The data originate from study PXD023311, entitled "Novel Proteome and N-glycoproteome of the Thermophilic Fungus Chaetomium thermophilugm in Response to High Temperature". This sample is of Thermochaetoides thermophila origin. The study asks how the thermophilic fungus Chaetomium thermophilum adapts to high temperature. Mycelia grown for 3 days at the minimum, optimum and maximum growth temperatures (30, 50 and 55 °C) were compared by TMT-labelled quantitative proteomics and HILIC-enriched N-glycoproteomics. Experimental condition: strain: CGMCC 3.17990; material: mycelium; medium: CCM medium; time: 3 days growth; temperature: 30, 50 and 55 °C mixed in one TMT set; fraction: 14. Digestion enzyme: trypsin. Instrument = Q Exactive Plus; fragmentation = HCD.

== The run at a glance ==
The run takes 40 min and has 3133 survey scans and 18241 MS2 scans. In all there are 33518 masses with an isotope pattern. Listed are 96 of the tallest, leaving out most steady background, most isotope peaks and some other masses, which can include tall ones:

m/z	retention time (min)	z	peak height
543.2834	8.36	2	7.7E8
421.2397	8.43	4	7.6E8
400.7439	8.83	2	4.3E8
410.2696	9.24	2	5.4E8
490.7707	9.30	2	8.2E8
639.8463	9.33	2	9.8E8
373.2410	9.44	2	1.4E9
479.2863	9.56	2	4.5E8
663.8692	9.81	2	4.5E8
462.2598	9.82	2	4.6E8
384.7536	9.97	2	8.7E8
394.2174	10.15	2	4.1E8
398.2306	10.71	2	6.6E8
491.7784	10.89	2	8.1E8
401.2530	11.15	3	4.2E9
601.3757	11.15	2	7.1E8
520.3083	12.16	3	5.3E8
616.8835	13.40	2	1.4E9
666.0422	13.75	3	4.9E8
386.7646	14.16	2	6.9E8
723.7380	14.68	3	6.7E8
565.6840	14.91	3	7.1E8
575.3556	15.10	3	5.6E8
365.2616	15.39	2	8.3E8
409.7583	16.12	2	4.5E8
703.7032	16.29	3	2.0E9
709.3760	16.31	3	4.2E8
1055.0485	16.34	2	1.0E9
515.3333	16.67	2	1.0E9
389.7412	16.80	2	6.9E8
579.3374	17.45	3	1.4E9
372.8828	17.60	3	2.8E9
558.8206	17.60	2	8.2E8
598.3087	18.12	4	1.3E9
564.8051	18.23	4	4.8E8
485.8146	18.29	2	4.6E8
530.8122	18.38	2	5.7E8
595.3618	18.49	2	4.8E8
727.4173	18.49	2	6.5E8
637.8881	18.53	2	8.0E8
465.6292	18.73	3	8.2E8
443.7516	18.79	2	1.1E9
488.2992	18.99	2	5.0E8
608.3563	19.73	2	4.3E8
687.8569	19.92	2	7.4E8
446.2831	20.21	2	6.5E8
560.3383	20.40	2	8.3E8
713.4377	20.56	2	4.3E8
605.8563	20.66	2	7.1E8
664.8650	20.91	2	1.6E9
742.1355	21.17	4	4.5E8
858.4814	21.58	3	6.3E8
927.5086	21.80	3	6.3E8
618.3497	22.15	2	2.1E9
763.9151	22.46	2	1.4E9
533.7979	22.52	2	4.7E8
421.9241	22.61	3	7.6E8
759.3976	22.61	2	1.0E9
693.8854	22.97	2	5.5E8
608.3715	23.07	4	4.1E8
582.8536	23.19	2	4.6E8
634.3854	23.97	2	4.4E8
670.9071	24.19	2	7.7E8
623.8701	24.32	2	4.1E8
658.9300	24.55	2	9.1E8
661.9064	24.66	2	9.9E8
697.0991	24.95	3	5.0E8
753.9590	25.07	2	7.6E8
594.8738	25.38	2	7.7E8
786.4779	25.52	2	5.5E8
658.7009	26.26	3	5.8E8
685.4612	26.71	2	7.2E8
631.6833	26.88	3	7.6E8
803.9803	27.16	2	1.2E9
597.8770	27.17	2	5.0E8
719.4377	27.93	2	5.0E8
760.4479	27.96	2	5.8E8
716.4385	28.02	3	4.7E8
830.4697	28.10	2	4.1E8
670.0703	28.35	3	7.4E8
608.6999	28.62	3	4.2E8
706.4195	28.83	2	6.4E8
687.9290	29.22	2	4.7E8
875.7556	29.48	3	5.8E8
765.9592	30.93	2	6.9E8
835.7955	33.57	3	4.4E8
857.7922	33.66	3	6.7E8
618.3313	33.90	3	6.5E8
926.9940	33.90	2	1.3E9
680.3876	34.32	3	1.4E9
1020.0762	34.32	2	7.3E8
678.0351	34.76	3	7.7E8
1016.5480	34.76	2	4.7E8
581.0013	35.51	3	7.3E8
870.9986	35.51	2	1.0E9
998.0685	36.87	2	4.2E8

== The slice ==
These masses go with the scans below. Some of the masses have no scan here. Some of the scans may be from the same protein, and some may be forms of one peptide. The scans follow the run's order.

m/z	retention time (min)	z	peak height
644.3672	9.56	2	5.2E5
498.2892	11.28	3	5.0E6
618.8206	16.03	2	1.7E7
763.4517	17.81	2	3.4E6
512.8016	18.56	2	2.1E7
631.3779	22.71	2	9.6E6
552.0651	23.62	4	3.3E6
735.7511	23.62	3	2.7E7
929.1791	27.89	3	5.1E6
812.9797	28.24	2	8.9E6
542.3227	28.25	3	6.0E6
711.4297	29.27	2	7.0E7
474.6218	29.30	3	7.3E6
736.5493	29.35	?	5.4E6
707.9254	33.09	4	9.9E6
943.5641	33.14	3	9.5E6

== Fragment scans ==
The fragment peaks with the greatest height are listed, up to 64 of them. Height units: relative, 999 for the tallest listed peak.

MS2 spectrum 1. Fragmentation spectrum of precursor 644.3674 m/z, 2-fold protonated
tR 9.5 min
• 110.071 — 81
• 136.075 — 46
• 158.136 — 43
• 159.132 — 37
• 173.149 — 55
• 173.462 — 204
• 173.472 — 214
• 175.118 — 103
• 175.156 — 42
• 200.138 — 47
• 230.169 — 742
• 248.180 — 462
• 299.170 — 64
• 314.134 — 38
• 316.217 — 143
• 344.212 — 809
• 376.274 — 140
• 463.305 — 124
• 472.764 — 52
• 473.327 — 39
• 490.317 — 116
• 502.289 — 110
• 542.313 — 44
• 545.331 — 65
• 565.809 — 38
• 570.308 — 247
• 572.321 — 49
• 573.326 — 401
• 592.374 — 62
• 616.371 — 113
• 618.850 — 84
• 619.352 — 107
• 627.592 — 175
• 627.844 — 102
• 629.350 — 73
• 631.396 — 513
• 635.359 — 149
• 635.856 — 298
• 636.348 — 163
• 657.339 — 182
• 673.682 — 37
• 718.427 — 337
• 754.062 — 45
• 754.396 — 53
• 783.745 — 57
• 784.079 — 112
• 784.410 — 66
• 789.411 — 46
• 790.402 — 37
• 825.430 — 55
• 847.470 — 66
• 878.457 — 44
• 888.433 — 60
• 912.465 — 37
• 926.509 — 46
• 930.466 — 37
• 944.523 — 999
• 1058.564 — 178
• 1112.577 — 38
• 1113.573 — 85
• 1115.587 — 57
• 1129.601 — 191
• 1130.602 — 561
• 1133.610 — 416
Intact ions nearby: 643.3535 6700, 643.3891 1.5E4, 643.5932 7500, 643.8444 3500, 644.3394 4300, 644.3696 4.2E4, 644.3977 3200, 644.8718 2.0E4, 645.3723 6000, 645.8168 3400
Peptide candidates:
#1 [TMT6plex]-NPESPASK[TMT6plex] - 99%
Assigned peaks: 376.274: y1, 463.305: y2, 631.396: y4, 718.427: y5, 847.470: y6, 944.523: y7, 472.764: y7(2+), 344.212: b1, 570.308: b3, 657.339: b4, 754.396: b5, 825.430: b6, 912.465: b7, 926.509: y7-18, 316.217: a1, 542.313: a3, 635.359: p-18(2+), 635.856: p-17(2+), 314.134: internal-PES, 230.169: cleaved tag

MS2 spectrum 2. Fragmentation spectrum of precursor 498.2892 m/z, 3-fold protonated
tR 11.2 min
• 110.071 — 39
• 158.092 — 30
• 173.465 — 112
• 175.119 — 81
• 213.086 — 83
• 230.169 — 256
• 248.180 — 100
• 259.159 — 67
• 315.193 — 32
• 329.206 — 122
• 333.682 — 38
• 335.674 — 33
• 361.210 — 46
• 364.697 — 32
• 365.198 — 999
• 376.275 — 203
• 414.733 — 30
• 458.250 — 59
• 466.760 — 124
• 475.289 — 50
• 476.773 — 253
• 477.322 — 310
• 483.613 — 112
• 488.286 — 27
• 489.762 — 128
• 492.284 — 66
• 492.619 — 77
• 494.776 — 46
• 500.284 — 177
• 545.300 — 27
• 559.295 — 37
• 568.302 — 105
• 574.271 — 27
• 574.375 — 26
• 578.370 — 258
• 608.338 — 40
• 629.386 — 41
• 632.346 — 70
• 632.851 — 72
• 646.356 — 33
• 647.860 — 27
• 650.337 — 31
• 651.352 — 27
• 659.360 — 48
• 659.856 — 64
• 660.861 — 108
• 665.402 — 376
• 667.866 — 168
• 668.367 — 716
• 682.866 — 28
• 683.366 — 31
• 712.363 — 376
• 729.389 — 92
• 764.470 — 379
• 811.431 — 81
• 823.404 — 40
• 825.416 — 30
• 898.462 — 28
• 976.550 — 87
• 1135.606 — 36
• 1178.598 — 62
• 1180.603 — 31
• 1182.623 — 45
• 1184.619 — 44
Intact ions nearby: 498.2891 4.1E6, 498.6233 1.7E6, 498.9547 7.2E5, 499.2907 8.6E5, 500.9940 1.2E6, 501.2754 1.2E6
Peptide candidates:
#1 [TMT6plex]-MRPDVSTTK[TMT6plex] - 99%
Assigned peaks: 376.275: y1, 477.322: y2, 578.370: y3, 665.402: y4, 764.470: y5, 976.550: y7, 361.210: b1, 259.159: b2(2+), 729.389: b4, 365.198: b4(2+), 414.733: b5(2+), 458.250: b6(2+), 559.295: b8(2+), 500.284: b2-17, 712.363: b4-17, 811.431: b5-17, 898.462: b6-17, 492.284: p-18(3+), 213.086: internal-PD, 230.169: cleaved tag, 492.619: p-18(3+)+i

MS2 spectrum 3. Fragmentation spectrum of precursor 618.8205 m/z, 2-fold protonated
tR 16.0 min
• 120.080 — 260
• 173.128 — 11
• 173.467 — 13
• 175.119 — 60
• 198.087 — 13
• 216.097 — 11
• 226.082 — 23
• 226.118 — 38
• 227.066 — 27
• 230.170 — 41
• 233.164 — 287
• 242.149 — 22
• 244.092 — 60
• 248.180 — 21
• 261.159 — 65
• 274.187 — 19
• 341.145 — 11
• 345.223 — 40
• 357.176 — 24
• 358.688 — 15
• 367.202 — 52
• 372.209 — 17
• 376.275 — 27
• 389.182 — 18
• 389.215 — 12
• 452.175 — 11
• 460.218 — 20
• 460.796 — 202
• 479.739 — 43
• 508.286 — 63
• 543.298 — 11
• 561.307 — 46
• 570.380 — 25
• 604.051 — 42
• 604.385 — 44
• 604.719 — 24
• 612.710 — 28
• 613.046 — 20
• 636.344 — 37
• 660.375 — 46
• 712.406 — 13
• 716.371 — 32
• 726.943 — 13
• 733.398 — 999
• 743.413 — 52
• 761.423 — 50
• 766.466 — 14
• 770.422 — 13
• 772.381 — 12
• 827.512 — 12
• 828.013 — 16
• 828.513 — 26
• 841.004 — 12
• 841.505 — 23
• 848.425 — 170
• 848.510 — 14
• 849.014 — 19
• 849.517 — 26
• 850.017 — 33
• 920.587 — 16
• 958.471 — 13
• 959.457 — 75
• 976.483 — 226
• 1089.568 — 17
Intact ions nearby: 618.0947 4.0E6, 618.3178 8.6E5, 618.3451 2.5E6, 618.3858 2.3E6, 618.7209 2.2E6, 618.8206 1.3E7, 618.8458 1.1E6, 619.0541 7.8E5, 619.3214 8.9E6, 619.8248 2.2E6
Peptide candidates:
#1 FLQDPQYAVR - 99%
Assigned peaks: 175.119: y1, 274.187: y2, 345.223: y3, 508.286: y4, 636.344: y5, 733.398: y6, 367.202: y6(2+), 848.425: y7, 976.483: y8, 1089.568: y9, 261.159: b2, 389.215: b3, 716.371: y6-17, 358.688: y6-17(2+), 958.471: y8-18, 959.457: y8-17, 479.739: y8-18(2+), 233.164: a2, 216.097: internal-QD-28, 226.118: internal-PQ, 242.149: internal-LQ, 244.092: internal-QD, 341.145: internal-QDP, 357.176: internal-LQD, 389.182: internal-PQY, 460.218: internal-PQYA, 120.080: imm. F

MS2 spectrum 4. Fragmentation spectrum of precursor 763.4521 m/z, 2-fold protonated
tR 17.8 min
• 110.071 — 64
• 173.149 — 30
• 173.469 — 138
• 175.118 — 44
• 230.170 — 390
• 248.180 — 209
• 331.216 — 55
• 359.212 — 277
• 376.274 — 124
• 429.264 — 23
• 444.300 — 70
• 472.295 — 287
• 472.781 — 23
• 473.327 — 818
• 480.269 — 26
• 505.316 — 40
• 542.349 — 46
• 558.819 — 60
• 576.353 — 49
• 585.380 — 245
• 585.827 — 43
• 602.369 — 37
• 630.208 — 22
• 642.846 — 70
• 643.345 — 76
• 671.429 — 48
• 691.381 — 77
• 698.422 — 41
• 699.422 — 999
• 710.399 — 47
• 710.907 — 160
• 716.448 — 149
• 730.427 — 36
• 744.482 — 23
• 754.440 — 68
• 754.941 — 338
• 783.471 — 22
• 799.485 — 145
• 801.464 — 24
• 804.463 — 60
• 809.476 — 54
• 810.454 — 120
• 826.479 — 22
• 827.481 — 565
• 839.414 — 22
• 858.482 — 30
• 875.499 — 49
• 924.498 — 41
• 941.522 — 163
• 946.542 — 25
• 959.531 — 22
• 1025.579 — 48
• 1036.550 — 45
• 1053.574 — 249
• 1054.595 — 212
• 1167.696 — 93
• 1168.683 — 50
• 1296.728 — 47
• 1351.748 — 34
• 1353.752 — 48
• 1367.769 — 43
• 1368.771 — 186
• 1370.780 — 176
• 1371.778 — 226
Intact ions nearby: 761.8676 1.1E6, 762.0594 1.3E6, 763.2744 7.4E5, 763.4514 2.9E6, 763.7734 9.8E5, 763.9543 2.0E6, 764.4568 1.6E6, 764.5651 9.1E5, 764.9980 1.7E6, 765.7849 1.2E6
Peptide candidates:
#1 [TMT6plex]-ELLNQPEPK[TMT6plex] - 99%
Assigned peaks: 376.274: y1, 473.327: y2, 602.369: y3, 941.522: y6, 1167.696: y8, 359.212: b1, 472.295: b2, 585.380: b3, 699.422: b4, 827.481: b5, 1053.574: b7, 924.498: y6-17, 809.476: b5-18, 810.454: b5-17, 1036.550: b7-17, 331.216: a1, 444.300: a2, 671.429: a4, 799.485: a5, 1025.579: a7, 754.440: p-18(2+), 754.941: p-17(2+), 230.170: cleaved tag

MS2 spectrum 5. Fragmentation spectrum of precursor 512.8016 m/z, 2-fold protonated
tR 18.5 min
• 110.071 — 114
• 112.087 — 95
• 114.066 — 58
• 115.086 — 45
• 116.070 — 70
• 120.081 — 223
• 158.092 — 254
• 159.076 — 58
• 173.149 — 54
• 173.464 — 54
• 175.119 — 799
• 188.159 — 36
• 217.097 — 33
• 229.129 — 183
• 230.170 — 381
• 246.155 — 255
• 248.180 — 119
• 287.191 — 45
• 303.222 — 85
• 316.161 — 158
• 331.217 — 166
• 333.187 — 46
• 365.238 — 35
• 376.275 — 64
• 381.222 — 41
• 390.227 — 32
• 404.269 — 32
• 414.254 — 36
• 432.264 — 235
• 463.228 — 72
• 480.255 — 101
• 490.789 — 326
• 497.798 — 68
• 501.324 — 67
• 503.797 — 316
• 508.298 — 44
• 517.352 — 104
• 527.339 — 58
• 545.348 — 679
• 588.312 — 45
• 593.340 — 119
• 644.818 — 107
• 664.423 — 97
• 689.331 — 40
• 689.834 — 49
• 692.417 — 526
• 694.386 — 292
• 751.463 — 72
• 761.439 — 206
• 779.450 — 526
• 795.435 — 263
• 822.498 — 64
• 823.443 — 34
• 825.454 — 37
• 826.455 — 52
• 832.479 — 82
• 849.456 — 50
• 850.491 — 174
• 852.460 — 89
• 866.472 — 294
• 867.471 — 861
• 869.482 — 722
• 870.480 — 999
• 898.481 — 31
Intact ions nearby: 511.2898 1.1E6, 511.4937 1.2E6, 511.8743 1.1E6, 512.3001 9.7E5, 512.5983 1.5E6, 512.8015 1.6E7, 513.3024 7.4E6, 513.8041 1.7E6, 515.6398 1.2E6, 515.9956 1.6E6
Peptide candidates:
#1 [TMT6plex]-TTLFSAR - 99%
Assigned peaks: 175.119: y1, 246.155: y2, 333.187: y3, 480.255: y4, 593.340: y5, 694.386: y6, 331.217: b1, 432.264: b2, 545.348: b3, 692.417: b4, 779.450: b5, 850.491: b6, 158.092: y1-17, 229.129: y2-17, 316.161: y3-17, 463.228: y4-17, 414.254: b2-18, 527.339: b3-18, 761.439: b5-18, 832.479: b6-18, 303.222: a1, 404.269: a2, 517.352: a3, 664.423: a4, 503.797: p-18(2+), 159.076: internal-SA, 112.087: imm. R-17, 120.081: imm. F, 230.170: cleaved tag

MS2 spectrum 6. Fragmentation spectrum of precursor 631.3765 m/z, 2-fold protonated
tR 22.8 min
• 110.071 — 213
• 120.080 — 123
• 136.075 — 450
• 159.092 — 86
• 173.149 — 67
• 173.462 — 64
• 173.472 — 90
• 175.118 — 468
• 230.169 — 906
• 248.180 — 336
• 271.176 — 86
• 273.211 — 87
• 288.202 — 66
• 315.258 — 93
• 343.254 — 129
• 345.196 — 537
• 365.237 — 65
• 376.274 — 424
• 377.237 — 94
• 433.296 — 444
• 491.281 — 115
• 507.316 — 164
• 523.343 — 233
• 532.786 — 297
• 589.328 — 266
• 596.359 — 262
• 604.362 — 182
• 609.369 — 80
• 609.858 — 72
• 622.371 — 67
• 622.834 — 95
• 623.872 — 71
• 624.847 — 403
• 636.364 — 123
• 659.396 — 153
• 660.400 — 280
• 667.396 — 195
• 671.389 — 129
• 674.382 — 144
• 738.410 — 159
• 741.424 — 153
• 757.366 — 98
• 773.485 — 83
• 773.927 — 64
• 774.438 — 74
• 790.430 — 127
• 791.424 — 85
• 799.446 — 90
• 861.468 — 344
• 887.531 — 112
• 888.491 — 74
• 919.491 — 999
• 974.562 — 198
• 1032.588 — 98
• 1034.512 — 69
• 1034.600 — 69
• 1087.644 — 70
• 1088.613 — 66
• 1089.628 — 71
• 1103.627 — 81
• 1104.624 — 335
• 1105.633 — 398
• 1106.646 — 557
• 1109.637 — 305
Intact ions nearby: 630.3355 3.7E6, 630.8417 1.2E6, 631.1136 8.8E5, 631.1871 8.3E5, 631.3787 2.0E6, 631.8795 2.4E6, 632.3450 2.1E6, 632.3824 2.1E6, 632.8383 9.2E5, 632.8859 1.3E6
Peptide candidates:
#1 [TMT6plex]-LTQSMAIIR - 95%
Assigned peaks: 175.118: y1, 288.202: y2, 343.254: b1, 659.396: b4, 790.430: b5, 861.468: b6, 1087.644: b8, 271.176: y2-17, 315.258: a1, 622.371: p-18(2+), 230.169: cleaved tag

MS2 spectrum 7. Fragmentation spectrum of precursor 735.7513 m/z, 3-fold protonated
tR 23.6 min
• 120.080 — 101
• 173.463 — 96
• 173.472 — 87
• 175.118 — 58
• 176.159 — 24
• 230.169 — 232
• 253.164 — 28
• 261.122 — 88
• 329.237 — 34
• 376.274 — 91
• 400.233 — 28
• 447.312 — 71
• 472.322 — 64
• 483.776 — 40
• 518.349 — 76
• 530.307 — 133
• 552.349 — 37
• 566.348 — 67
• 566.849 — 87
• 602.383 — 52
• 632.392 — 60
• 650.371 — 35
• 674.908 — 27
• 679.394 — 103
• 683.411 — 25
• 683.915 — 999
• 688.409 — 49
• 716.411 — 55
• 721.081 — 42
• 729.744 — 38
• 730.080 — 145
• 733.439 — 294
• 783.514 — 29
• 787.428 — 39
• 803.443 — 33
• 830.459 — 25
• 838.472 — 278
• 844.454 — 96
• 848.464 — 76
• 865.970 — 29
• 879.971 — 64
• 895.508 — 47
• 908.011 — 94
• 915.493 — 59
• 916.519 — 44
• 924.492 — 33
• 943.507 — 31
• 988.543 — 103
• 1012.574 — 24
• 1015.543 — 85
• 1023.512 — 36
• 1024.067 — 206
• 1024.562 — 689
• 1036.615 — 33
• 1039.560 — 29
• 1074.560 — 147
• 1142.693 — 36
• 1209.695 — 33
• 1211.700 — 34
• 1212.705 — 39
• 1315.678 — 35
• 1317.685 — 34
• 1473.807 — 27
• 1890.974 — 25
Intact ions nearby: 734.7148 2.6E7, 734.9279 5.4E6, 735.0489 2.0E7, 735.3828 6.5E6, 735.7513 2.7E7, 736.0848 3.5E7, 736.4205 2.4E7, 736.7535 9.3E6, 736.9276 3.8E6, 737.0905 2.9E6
Peptide candidates:
#1 [Acetyl]-AFIRPFK[TMT6plex]PEDTNAAK[TMT6plex] - 99%
Assigned peaks: 376.274: y1, 447.312: y2, 518.349: y3, 632.392: y4, 733.439: y5, 848.464: y6, 1074.560: y8, 716.411: y9(2+), 838.472: y11(2+), 916.519: y12(2+), 261.122: b2, 530.307: b4, 566.348: b7(2+), 679.394: b9(2+), 787.428: b11(2+), 844.454: b12(2+), 879.971: b13(2+), 915.493: b14(2+), 830.459: y6-18, 908.011: y12-17(2+), 1211.700: b8-17, 729.744: p-18(3+), 730.080: p-17(3+), 602.383: internal-PFK[TMT6plex], 943.507: internal-PFK[TMT6plex]PED, 120.080: imm. F, 230.169: cleaved tag, 566.849: b7(2+)+i, 1212.705: b8-17+i

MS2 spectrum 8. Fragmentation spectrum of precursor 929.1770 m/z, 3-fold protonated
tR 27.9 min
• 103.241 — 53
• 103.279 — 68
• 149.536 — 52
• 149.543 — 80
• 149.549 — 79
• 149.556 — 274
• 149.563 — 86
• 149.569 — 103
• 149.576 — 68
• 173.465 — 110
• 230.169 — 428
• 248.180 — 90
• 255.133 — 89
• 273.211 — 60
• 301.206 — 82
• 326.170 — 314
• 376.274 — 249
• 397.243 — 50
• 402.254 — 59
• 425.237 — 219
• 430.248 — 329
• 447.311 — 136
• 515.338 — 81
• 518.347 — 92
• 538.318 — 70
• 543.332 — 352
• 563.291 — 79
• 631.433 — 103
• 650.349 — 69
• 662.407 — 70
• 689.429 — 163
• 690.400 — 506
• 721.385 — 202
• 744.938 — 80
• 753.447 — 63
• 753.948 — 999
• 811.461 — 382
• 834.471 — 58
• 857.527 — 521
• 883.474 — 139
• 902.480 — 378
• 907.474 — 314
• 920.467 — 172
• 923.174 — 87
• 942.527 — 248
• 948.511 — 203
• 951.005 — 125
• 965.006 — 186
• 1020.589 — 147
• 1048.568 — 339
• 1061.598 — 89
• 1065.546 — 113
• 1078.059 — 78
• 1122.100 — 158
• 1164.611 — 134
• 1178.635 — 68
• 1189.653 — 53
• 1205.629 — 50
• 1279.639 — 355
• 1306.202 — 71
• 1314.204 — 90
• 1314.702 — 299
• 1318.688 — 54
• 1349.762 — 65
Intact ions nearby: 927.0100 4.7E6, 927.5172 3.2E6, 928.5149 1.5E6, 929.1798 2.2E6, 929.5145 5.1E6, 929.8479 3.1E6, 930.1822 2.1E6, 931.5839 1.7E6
Peptide candidates:
#1 [TMT6plex]-AEIFPDYVN[Deamidated]EK[TMT6plex]YPELAAK[TMT6plex] - 99%
Assigned peaks: 376.274: y1, 447.311: y2, 518.347: y3, 631.433: y4, 857.527: y6, 1020.589: y7, 689.429: y8(2+), 753.948: y9(2+), 811.461: y10(2+), 942.527: y12(2+), 1048.568: y14(2+), 1122.100: y15(2+), 1178.635: y16(2+), 301.206: b1, 430.248: b2, 543.332: b3, 690.400: b4, 902.480: b6, 1065.546: b7, 1164.611: b8, 1279.639: b9, 883.474: b11(2+), 965.006: b12(2+), 1078.059: b14(2+), 1205.629: b17(2+), 744.938: y9-18(2+), 273.211: a1, 402.254: a2, 515.338: a3, 662.407: a4, 923.174: p-18(3+), 230.169: cleaved tag

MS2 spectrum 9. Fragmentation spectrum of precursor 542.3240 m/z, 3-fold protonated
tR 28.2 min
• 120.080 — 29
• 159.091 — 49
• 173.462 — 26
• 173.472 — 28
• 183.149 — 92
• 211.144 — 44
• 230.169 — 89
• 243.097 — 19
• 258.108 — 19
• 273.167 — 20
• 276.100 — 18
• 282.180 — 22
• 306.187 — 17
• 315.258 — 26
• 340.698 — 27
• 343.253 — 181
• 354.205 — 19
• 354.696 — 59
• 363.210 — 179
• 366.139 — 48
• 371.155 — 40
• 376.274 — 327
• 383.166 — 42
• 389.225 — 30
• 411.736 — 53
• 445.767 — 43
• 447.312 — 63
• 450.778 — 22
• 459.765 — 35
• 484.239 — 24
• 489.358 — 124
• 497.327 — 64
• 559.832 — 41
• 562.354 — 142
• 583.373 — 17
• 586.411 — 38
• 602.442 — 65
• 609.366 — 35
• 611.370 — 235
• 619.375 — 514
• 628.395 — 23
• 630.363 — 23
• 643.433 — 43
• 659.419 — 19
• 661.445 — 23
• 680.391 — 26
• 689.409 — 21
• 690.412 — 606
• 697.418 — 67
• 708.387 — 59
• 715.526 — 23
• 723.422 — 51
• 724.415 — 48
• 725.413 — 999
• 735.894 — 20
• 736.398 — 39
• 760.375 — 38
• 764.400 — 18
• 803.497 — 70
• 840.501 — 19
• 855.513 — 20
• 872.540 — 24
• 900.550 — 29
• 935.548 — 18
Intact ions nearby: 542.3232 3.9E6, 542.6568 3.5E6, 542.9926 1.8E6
Peptide candidates:
#1 [TMT6plex]-LPGNNPLAGWK[TMT6plex] - 99%
Assigned peaks: 376.274: y1, 562.354: y2, 619.375: y3, 690.412: y4, 803.497: y5, 900.550: y6, 450.778: y6(2+), 343.253: b1, 497.327: b3, 611.370: b4, 725.413: b5, 935.548: b7, 273.167: y2-17(2+), 708.387: b5-17, 315.258: a1, 583.373: a4, 697.418: a5, 183.149: internal-PL-28, 211.144: internal-PL, 282.180: internal-PLA, 383.166: internal-PGNN, 159.091: imm. W, 230.169: cleaved tag

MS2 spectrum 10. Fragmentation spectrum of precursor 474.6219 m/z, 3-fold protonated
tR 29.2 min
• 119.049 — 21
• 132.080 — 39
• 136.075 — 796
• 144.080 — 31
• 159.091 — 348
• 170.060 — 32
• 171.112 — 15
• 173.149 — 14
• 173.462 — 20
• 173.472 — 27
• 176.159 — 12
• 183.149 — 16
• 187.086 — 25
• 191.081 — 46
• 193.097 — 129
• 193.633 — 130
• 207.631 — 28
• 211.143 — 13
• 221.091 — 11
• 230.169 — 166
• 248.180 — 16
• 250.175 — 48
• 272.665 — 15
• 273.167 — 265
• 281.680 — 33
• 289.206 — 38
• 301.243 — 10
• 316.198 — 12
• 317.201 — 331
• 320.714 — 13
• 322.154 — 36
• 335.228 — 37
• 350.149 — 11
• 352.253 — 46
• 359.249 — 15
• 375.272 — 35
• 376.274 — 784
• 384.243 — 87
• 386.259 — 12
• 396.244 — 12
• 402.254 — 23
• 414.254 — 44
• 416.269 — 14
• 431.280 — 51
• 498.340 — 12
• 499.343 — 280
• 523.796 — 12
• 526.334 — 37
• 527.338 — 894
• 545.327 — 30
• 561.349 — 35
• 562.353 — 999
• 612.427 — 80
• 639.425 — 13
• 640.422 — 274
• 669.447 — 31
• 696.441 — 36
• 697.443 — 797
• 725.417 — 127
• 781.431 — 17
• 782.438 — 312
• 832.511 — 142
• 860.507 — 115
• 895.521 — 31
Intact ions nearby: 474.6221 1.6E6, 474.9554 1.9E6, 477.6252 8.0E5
Peptide candidates:
#1 [TMT6plex]-SPILGYWK[TMT6plex] - 99%
Assigned peaks: 376.274: y1, 562.353: y2, 281.680: y2(2+), 725.417: y3, 782.438: y4, 895.521: y5, 317.201: b1, 414.254: b2, 527.338: b3, 640.422: b4, 697.443: b5, 860.507: b6, 359.249: y1-17, 545.327: y2-17, 273.167: y2-17(2+), 396.244: b2-18, 289.206: a1, 386.259: a2, 499.343: a3, 612.427: a4, 669.447: a5, 832.511: a6, 171.112: internal-LG, 183.149: internal-PI-28, 193.097: internal-GY-28, 211.143: internal-PI, 221.091: internal-GY, 322.154: internal-YW-28, 350.149: internal-YW, 136.075: imm. Y, 159.091: imm. W, 230.169: cleaved tag

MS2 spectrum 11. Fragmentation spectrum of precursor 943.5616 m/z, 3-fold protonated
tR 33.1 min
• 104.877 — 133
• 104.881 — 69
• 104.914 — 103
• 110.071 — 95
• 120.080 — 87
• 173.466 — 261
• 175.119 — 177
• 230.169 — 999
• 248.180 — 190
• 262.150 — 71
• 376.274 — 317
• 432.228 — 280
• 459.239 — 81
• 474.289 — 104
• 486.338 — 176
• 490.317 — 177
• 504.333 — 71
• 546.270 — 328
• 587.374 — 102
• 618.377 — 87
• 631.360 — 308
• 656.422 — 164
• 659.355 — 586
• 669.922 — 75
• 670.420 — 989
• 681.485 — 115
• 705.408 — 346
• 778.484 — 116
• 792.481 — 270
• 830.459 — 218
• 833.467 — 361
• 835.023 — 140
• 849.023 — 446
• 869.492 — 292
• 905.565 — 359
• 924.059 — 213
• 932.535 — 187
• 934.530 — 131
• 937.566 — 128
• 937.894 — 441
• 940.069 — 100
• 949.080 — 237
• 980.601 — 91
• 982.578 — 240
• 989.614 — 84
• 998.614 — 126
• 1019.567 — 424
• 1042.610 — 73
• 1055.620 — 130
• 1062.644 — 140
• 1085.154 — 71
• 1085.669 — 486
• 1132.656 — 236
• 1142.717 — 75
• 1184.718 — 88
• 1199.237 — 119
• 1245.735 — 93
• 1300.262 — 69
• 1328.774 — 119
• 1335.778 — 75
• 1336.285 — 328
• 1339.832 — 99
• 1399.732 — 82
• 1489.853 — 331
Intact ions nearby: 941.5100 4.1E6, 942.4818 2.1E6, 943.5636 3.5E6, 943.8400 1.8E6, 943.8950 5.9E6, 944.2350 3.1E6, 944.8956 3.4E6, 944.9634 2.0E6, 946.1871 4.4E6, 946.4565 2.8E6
Peptide candidates:
#1 [TMT6plex]-SDNLPLIK[TMT6plex]PFLLSVQSQNK[TMT6plex] - 99%
Assigned peaks: 376.274: y1, 490.317: y2, 618.377: y3, 705.408: y4, 833.467: y5, 932.535: y6, 1019.567: y7, 1132.656: y8, 1245.735: y9, 1489.853: y11, 924.059: y12(2+), 980.601: y13(2+), 1085.669: y15(2+), 1199.237: y17(2+), 432.228: b2, 546.270: b3, 659.355: b4, 869.492: b6, 982.578: b7, 1339.832: b8, 670.420: b8(2+), 792.481: b10(2+), 849.023: b11(2+), 905.565: b12(2+), 949.080: b13(2+), 998.614: b14(2+), 1062.644: b15(2+), 940.069: b13-18(2+), 989.614: b14-18(2+), 631.360: a4, 937.566: p-18(3+), 937.894: p-17(3+), 681.485: internal-PLIK[TMT6plex], 120.080: imm. F, 230.169: cleaved tag

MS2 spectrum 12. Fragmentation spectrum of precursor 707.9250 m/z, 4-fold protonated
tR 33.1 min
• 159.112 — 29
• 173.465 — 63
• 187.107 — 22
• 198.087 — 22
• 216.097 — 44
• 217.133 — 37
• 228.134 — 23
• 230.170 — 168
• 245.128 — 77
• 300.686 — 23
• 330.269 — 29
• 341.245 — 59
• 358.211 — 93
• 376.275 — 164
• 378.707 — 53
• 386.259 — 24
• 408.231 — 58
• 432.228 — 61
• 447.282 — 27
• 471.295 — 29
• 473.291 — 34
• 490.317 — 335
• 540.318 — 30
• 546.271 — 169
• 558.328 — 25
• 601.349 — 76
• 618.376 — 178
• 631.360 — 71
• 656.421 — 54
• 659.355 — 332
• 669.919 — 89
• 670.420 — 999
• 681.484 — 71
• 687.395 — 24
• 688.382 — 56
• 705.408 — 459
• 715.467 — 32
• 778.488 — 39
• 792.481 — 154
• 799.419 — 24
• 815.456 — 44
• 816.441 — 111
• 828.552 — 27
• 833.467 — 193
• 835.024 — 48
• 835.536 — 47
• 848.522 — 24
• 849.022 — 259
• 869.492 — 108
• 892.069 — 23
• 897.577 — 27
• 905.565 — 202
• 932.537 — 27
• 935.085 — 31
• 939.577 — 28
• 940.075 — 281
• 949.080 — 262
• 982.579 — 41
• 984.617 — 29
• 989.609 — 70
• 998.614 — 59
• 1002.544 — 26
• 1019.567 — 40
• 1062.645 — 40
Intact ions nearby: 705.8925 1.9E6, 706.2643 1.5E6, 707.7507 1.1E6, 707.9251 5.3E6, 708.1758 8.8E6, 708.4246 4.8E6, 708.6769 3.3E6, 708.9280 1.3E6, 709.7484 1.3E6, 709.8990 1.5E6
Same neutral mass as scan 11, at another charge and at about the same time. Recurring here: that scan's b15(2+), y1, y2, y3, y4, y5, y6 and y7.
Peptide candidates:
#1 [TMT6plex]-SDNLPLIK[TMT6plex]PFLLSVQSQNK[TMT6plex] - 99%
Assigned peaks: 376.275: y1, 490.317: y2, 618.376: y3, 705.408: y4, 833.467: y5, 932.537: y6, 1019.567: y7, 432.228: b2, 546.271: b3, 659.355: b4, 869.492: b6, 982.579: b7, 670.420: b8(2+), 792.481: b10(2+), 849.022: b11(2+), 905.565: b12(2+), 949.080: b13(2+), 998.614: b14(2+), 1062.645: b15(2+), 473.291: y2-17, 601.349: y3-17, 687.395: y4-18, 688.382: y4-17, 815.456: y5-18, 816.441: y5-17, 408.231: y5-18(2+), 1002.544: y7-17, 940.075: b13-18(2+), 989.609: b14-18(2+), 631.360: a4, 159.112: internal-SV-28, 187.107: internal-SV, 198.087: internal-QS-18, 216.097: internal-QS, 217.133: internal-PF-28, 228.134: internal-NL, 245.128: internal-PF, 358.211: internal-PFL, 471.295: internal-PFLL, 558.328: internal-PFLLS, 681.484: internal-PLIK[TMT6plex], 715.467: internal-IK[TMT6plex]PF, 230.170: cleaved tag

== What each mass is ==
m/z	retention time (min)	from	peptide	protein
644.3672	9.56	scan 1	[TMT6plex]-NPESPASK[TMT6plex]	NmrA-like domain-containing protein (G0SFV9)
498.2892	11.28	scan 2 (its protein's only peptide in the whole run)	[TMT6plex]-MRPDVSTTK[TMT6plex]	COP9 signalosome complex subunit 1 (G0S5D1) (rests on one peptide)
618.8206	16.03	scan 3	FLQDPQYAVR	NmrA-like domain-containing protein (G0SFV9)
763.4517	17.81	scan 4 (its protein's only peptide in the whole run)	[TMT6plex]-ELLNQPEPK[TMT6plex]	Iron-sulfur assembly protein 1 (G0RYX9) (rests on one peptide)
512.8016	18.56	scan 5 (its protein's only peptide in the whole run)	[TMT6plex]-TTLFSAR	Guanine nucleotide-exchange factor SEC12 (G0S5B7) (rests on one peptide)
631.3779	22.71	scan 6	[TMT6plex]-LTQSMAIIR	Glutathione S-transferase class-mu 26 kDa isozyme (P08515)
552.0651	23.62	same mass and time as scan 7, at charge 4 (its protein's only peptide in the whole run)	[Acetyl]-AFIRPFK[TMT6plex]PEDTNAAK[TMT6plex]	N-acetyltransferase domain-containing protein (G0S9P8) (rests on one peptide)
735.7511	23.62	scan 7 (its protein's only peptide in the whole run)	[Acetyl]-AFIRPFK[TMT6plex]PEDTNAAK[TMT6plex]	N-acetyltransferase domain-containing protein (G0S9P8) (rests on one peptide)
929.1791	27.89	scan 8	[TMT6plex]-AEIFPDYVN[Deamidated]EK[TMT6plex]YPELAAK[TMT6plex]	NmrA-like domain-containing protein (G0SFV9)
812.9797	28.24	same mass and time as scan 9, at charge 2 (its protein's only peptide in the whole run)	[TMT6plex]-LPGNNPLAGWK[TMT6plex]	DUF1996 domain-containing protein (G0S751) (rests on one peptide)
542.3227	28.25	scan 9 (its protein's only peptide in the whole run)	[TMT6plex]-LPGNNPLAGWK[TMT6plex]	DUF1996 domain-containing protein (G0S751) (rests on one peptide)
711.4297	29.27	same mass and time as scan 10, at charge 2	[TMT6plex]-SPILGYWK[TMT6plex]	Glutathione S-transferase class-mu 26 kDa isozyme (P08515)
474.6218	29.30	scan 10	[TMT6plex]-SPILGYWK[TMT6plex]	Glutathione S-transferase class-mu 26 kDa isozyme (P08515)
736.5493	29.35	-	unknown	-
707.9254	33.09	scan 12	[TMT6plex]-SDNLPLIK[TMT6plex]PFLLSVQSQNK[TMT6plex]	Clathrin heavy chain (G0SHQ1)
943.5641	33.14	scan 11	[TMT6plex]-SDNLPLIK[TMT6plex]PFLLSVQSQNK[TMT6plex]	Clathrin heavy chain (G0SHQ1)

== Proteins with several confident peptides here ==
- Scans 1, 3 and 8: 3 peptides of NmrA-like domain-containing protein (CTHT_0072310, G0SFV9, Chaetomium thermophilum). These scans cover residues 30-39, 44-51 and 164-181 of its 356 residues.
- Scans 6 and 10: 2 peptides of Glutathione S-transferase class-mu 26 kDa isozyme (P08515, Schistosoma japonicum). These scans cover residues 2-9 and 65-73 of its 218 residues.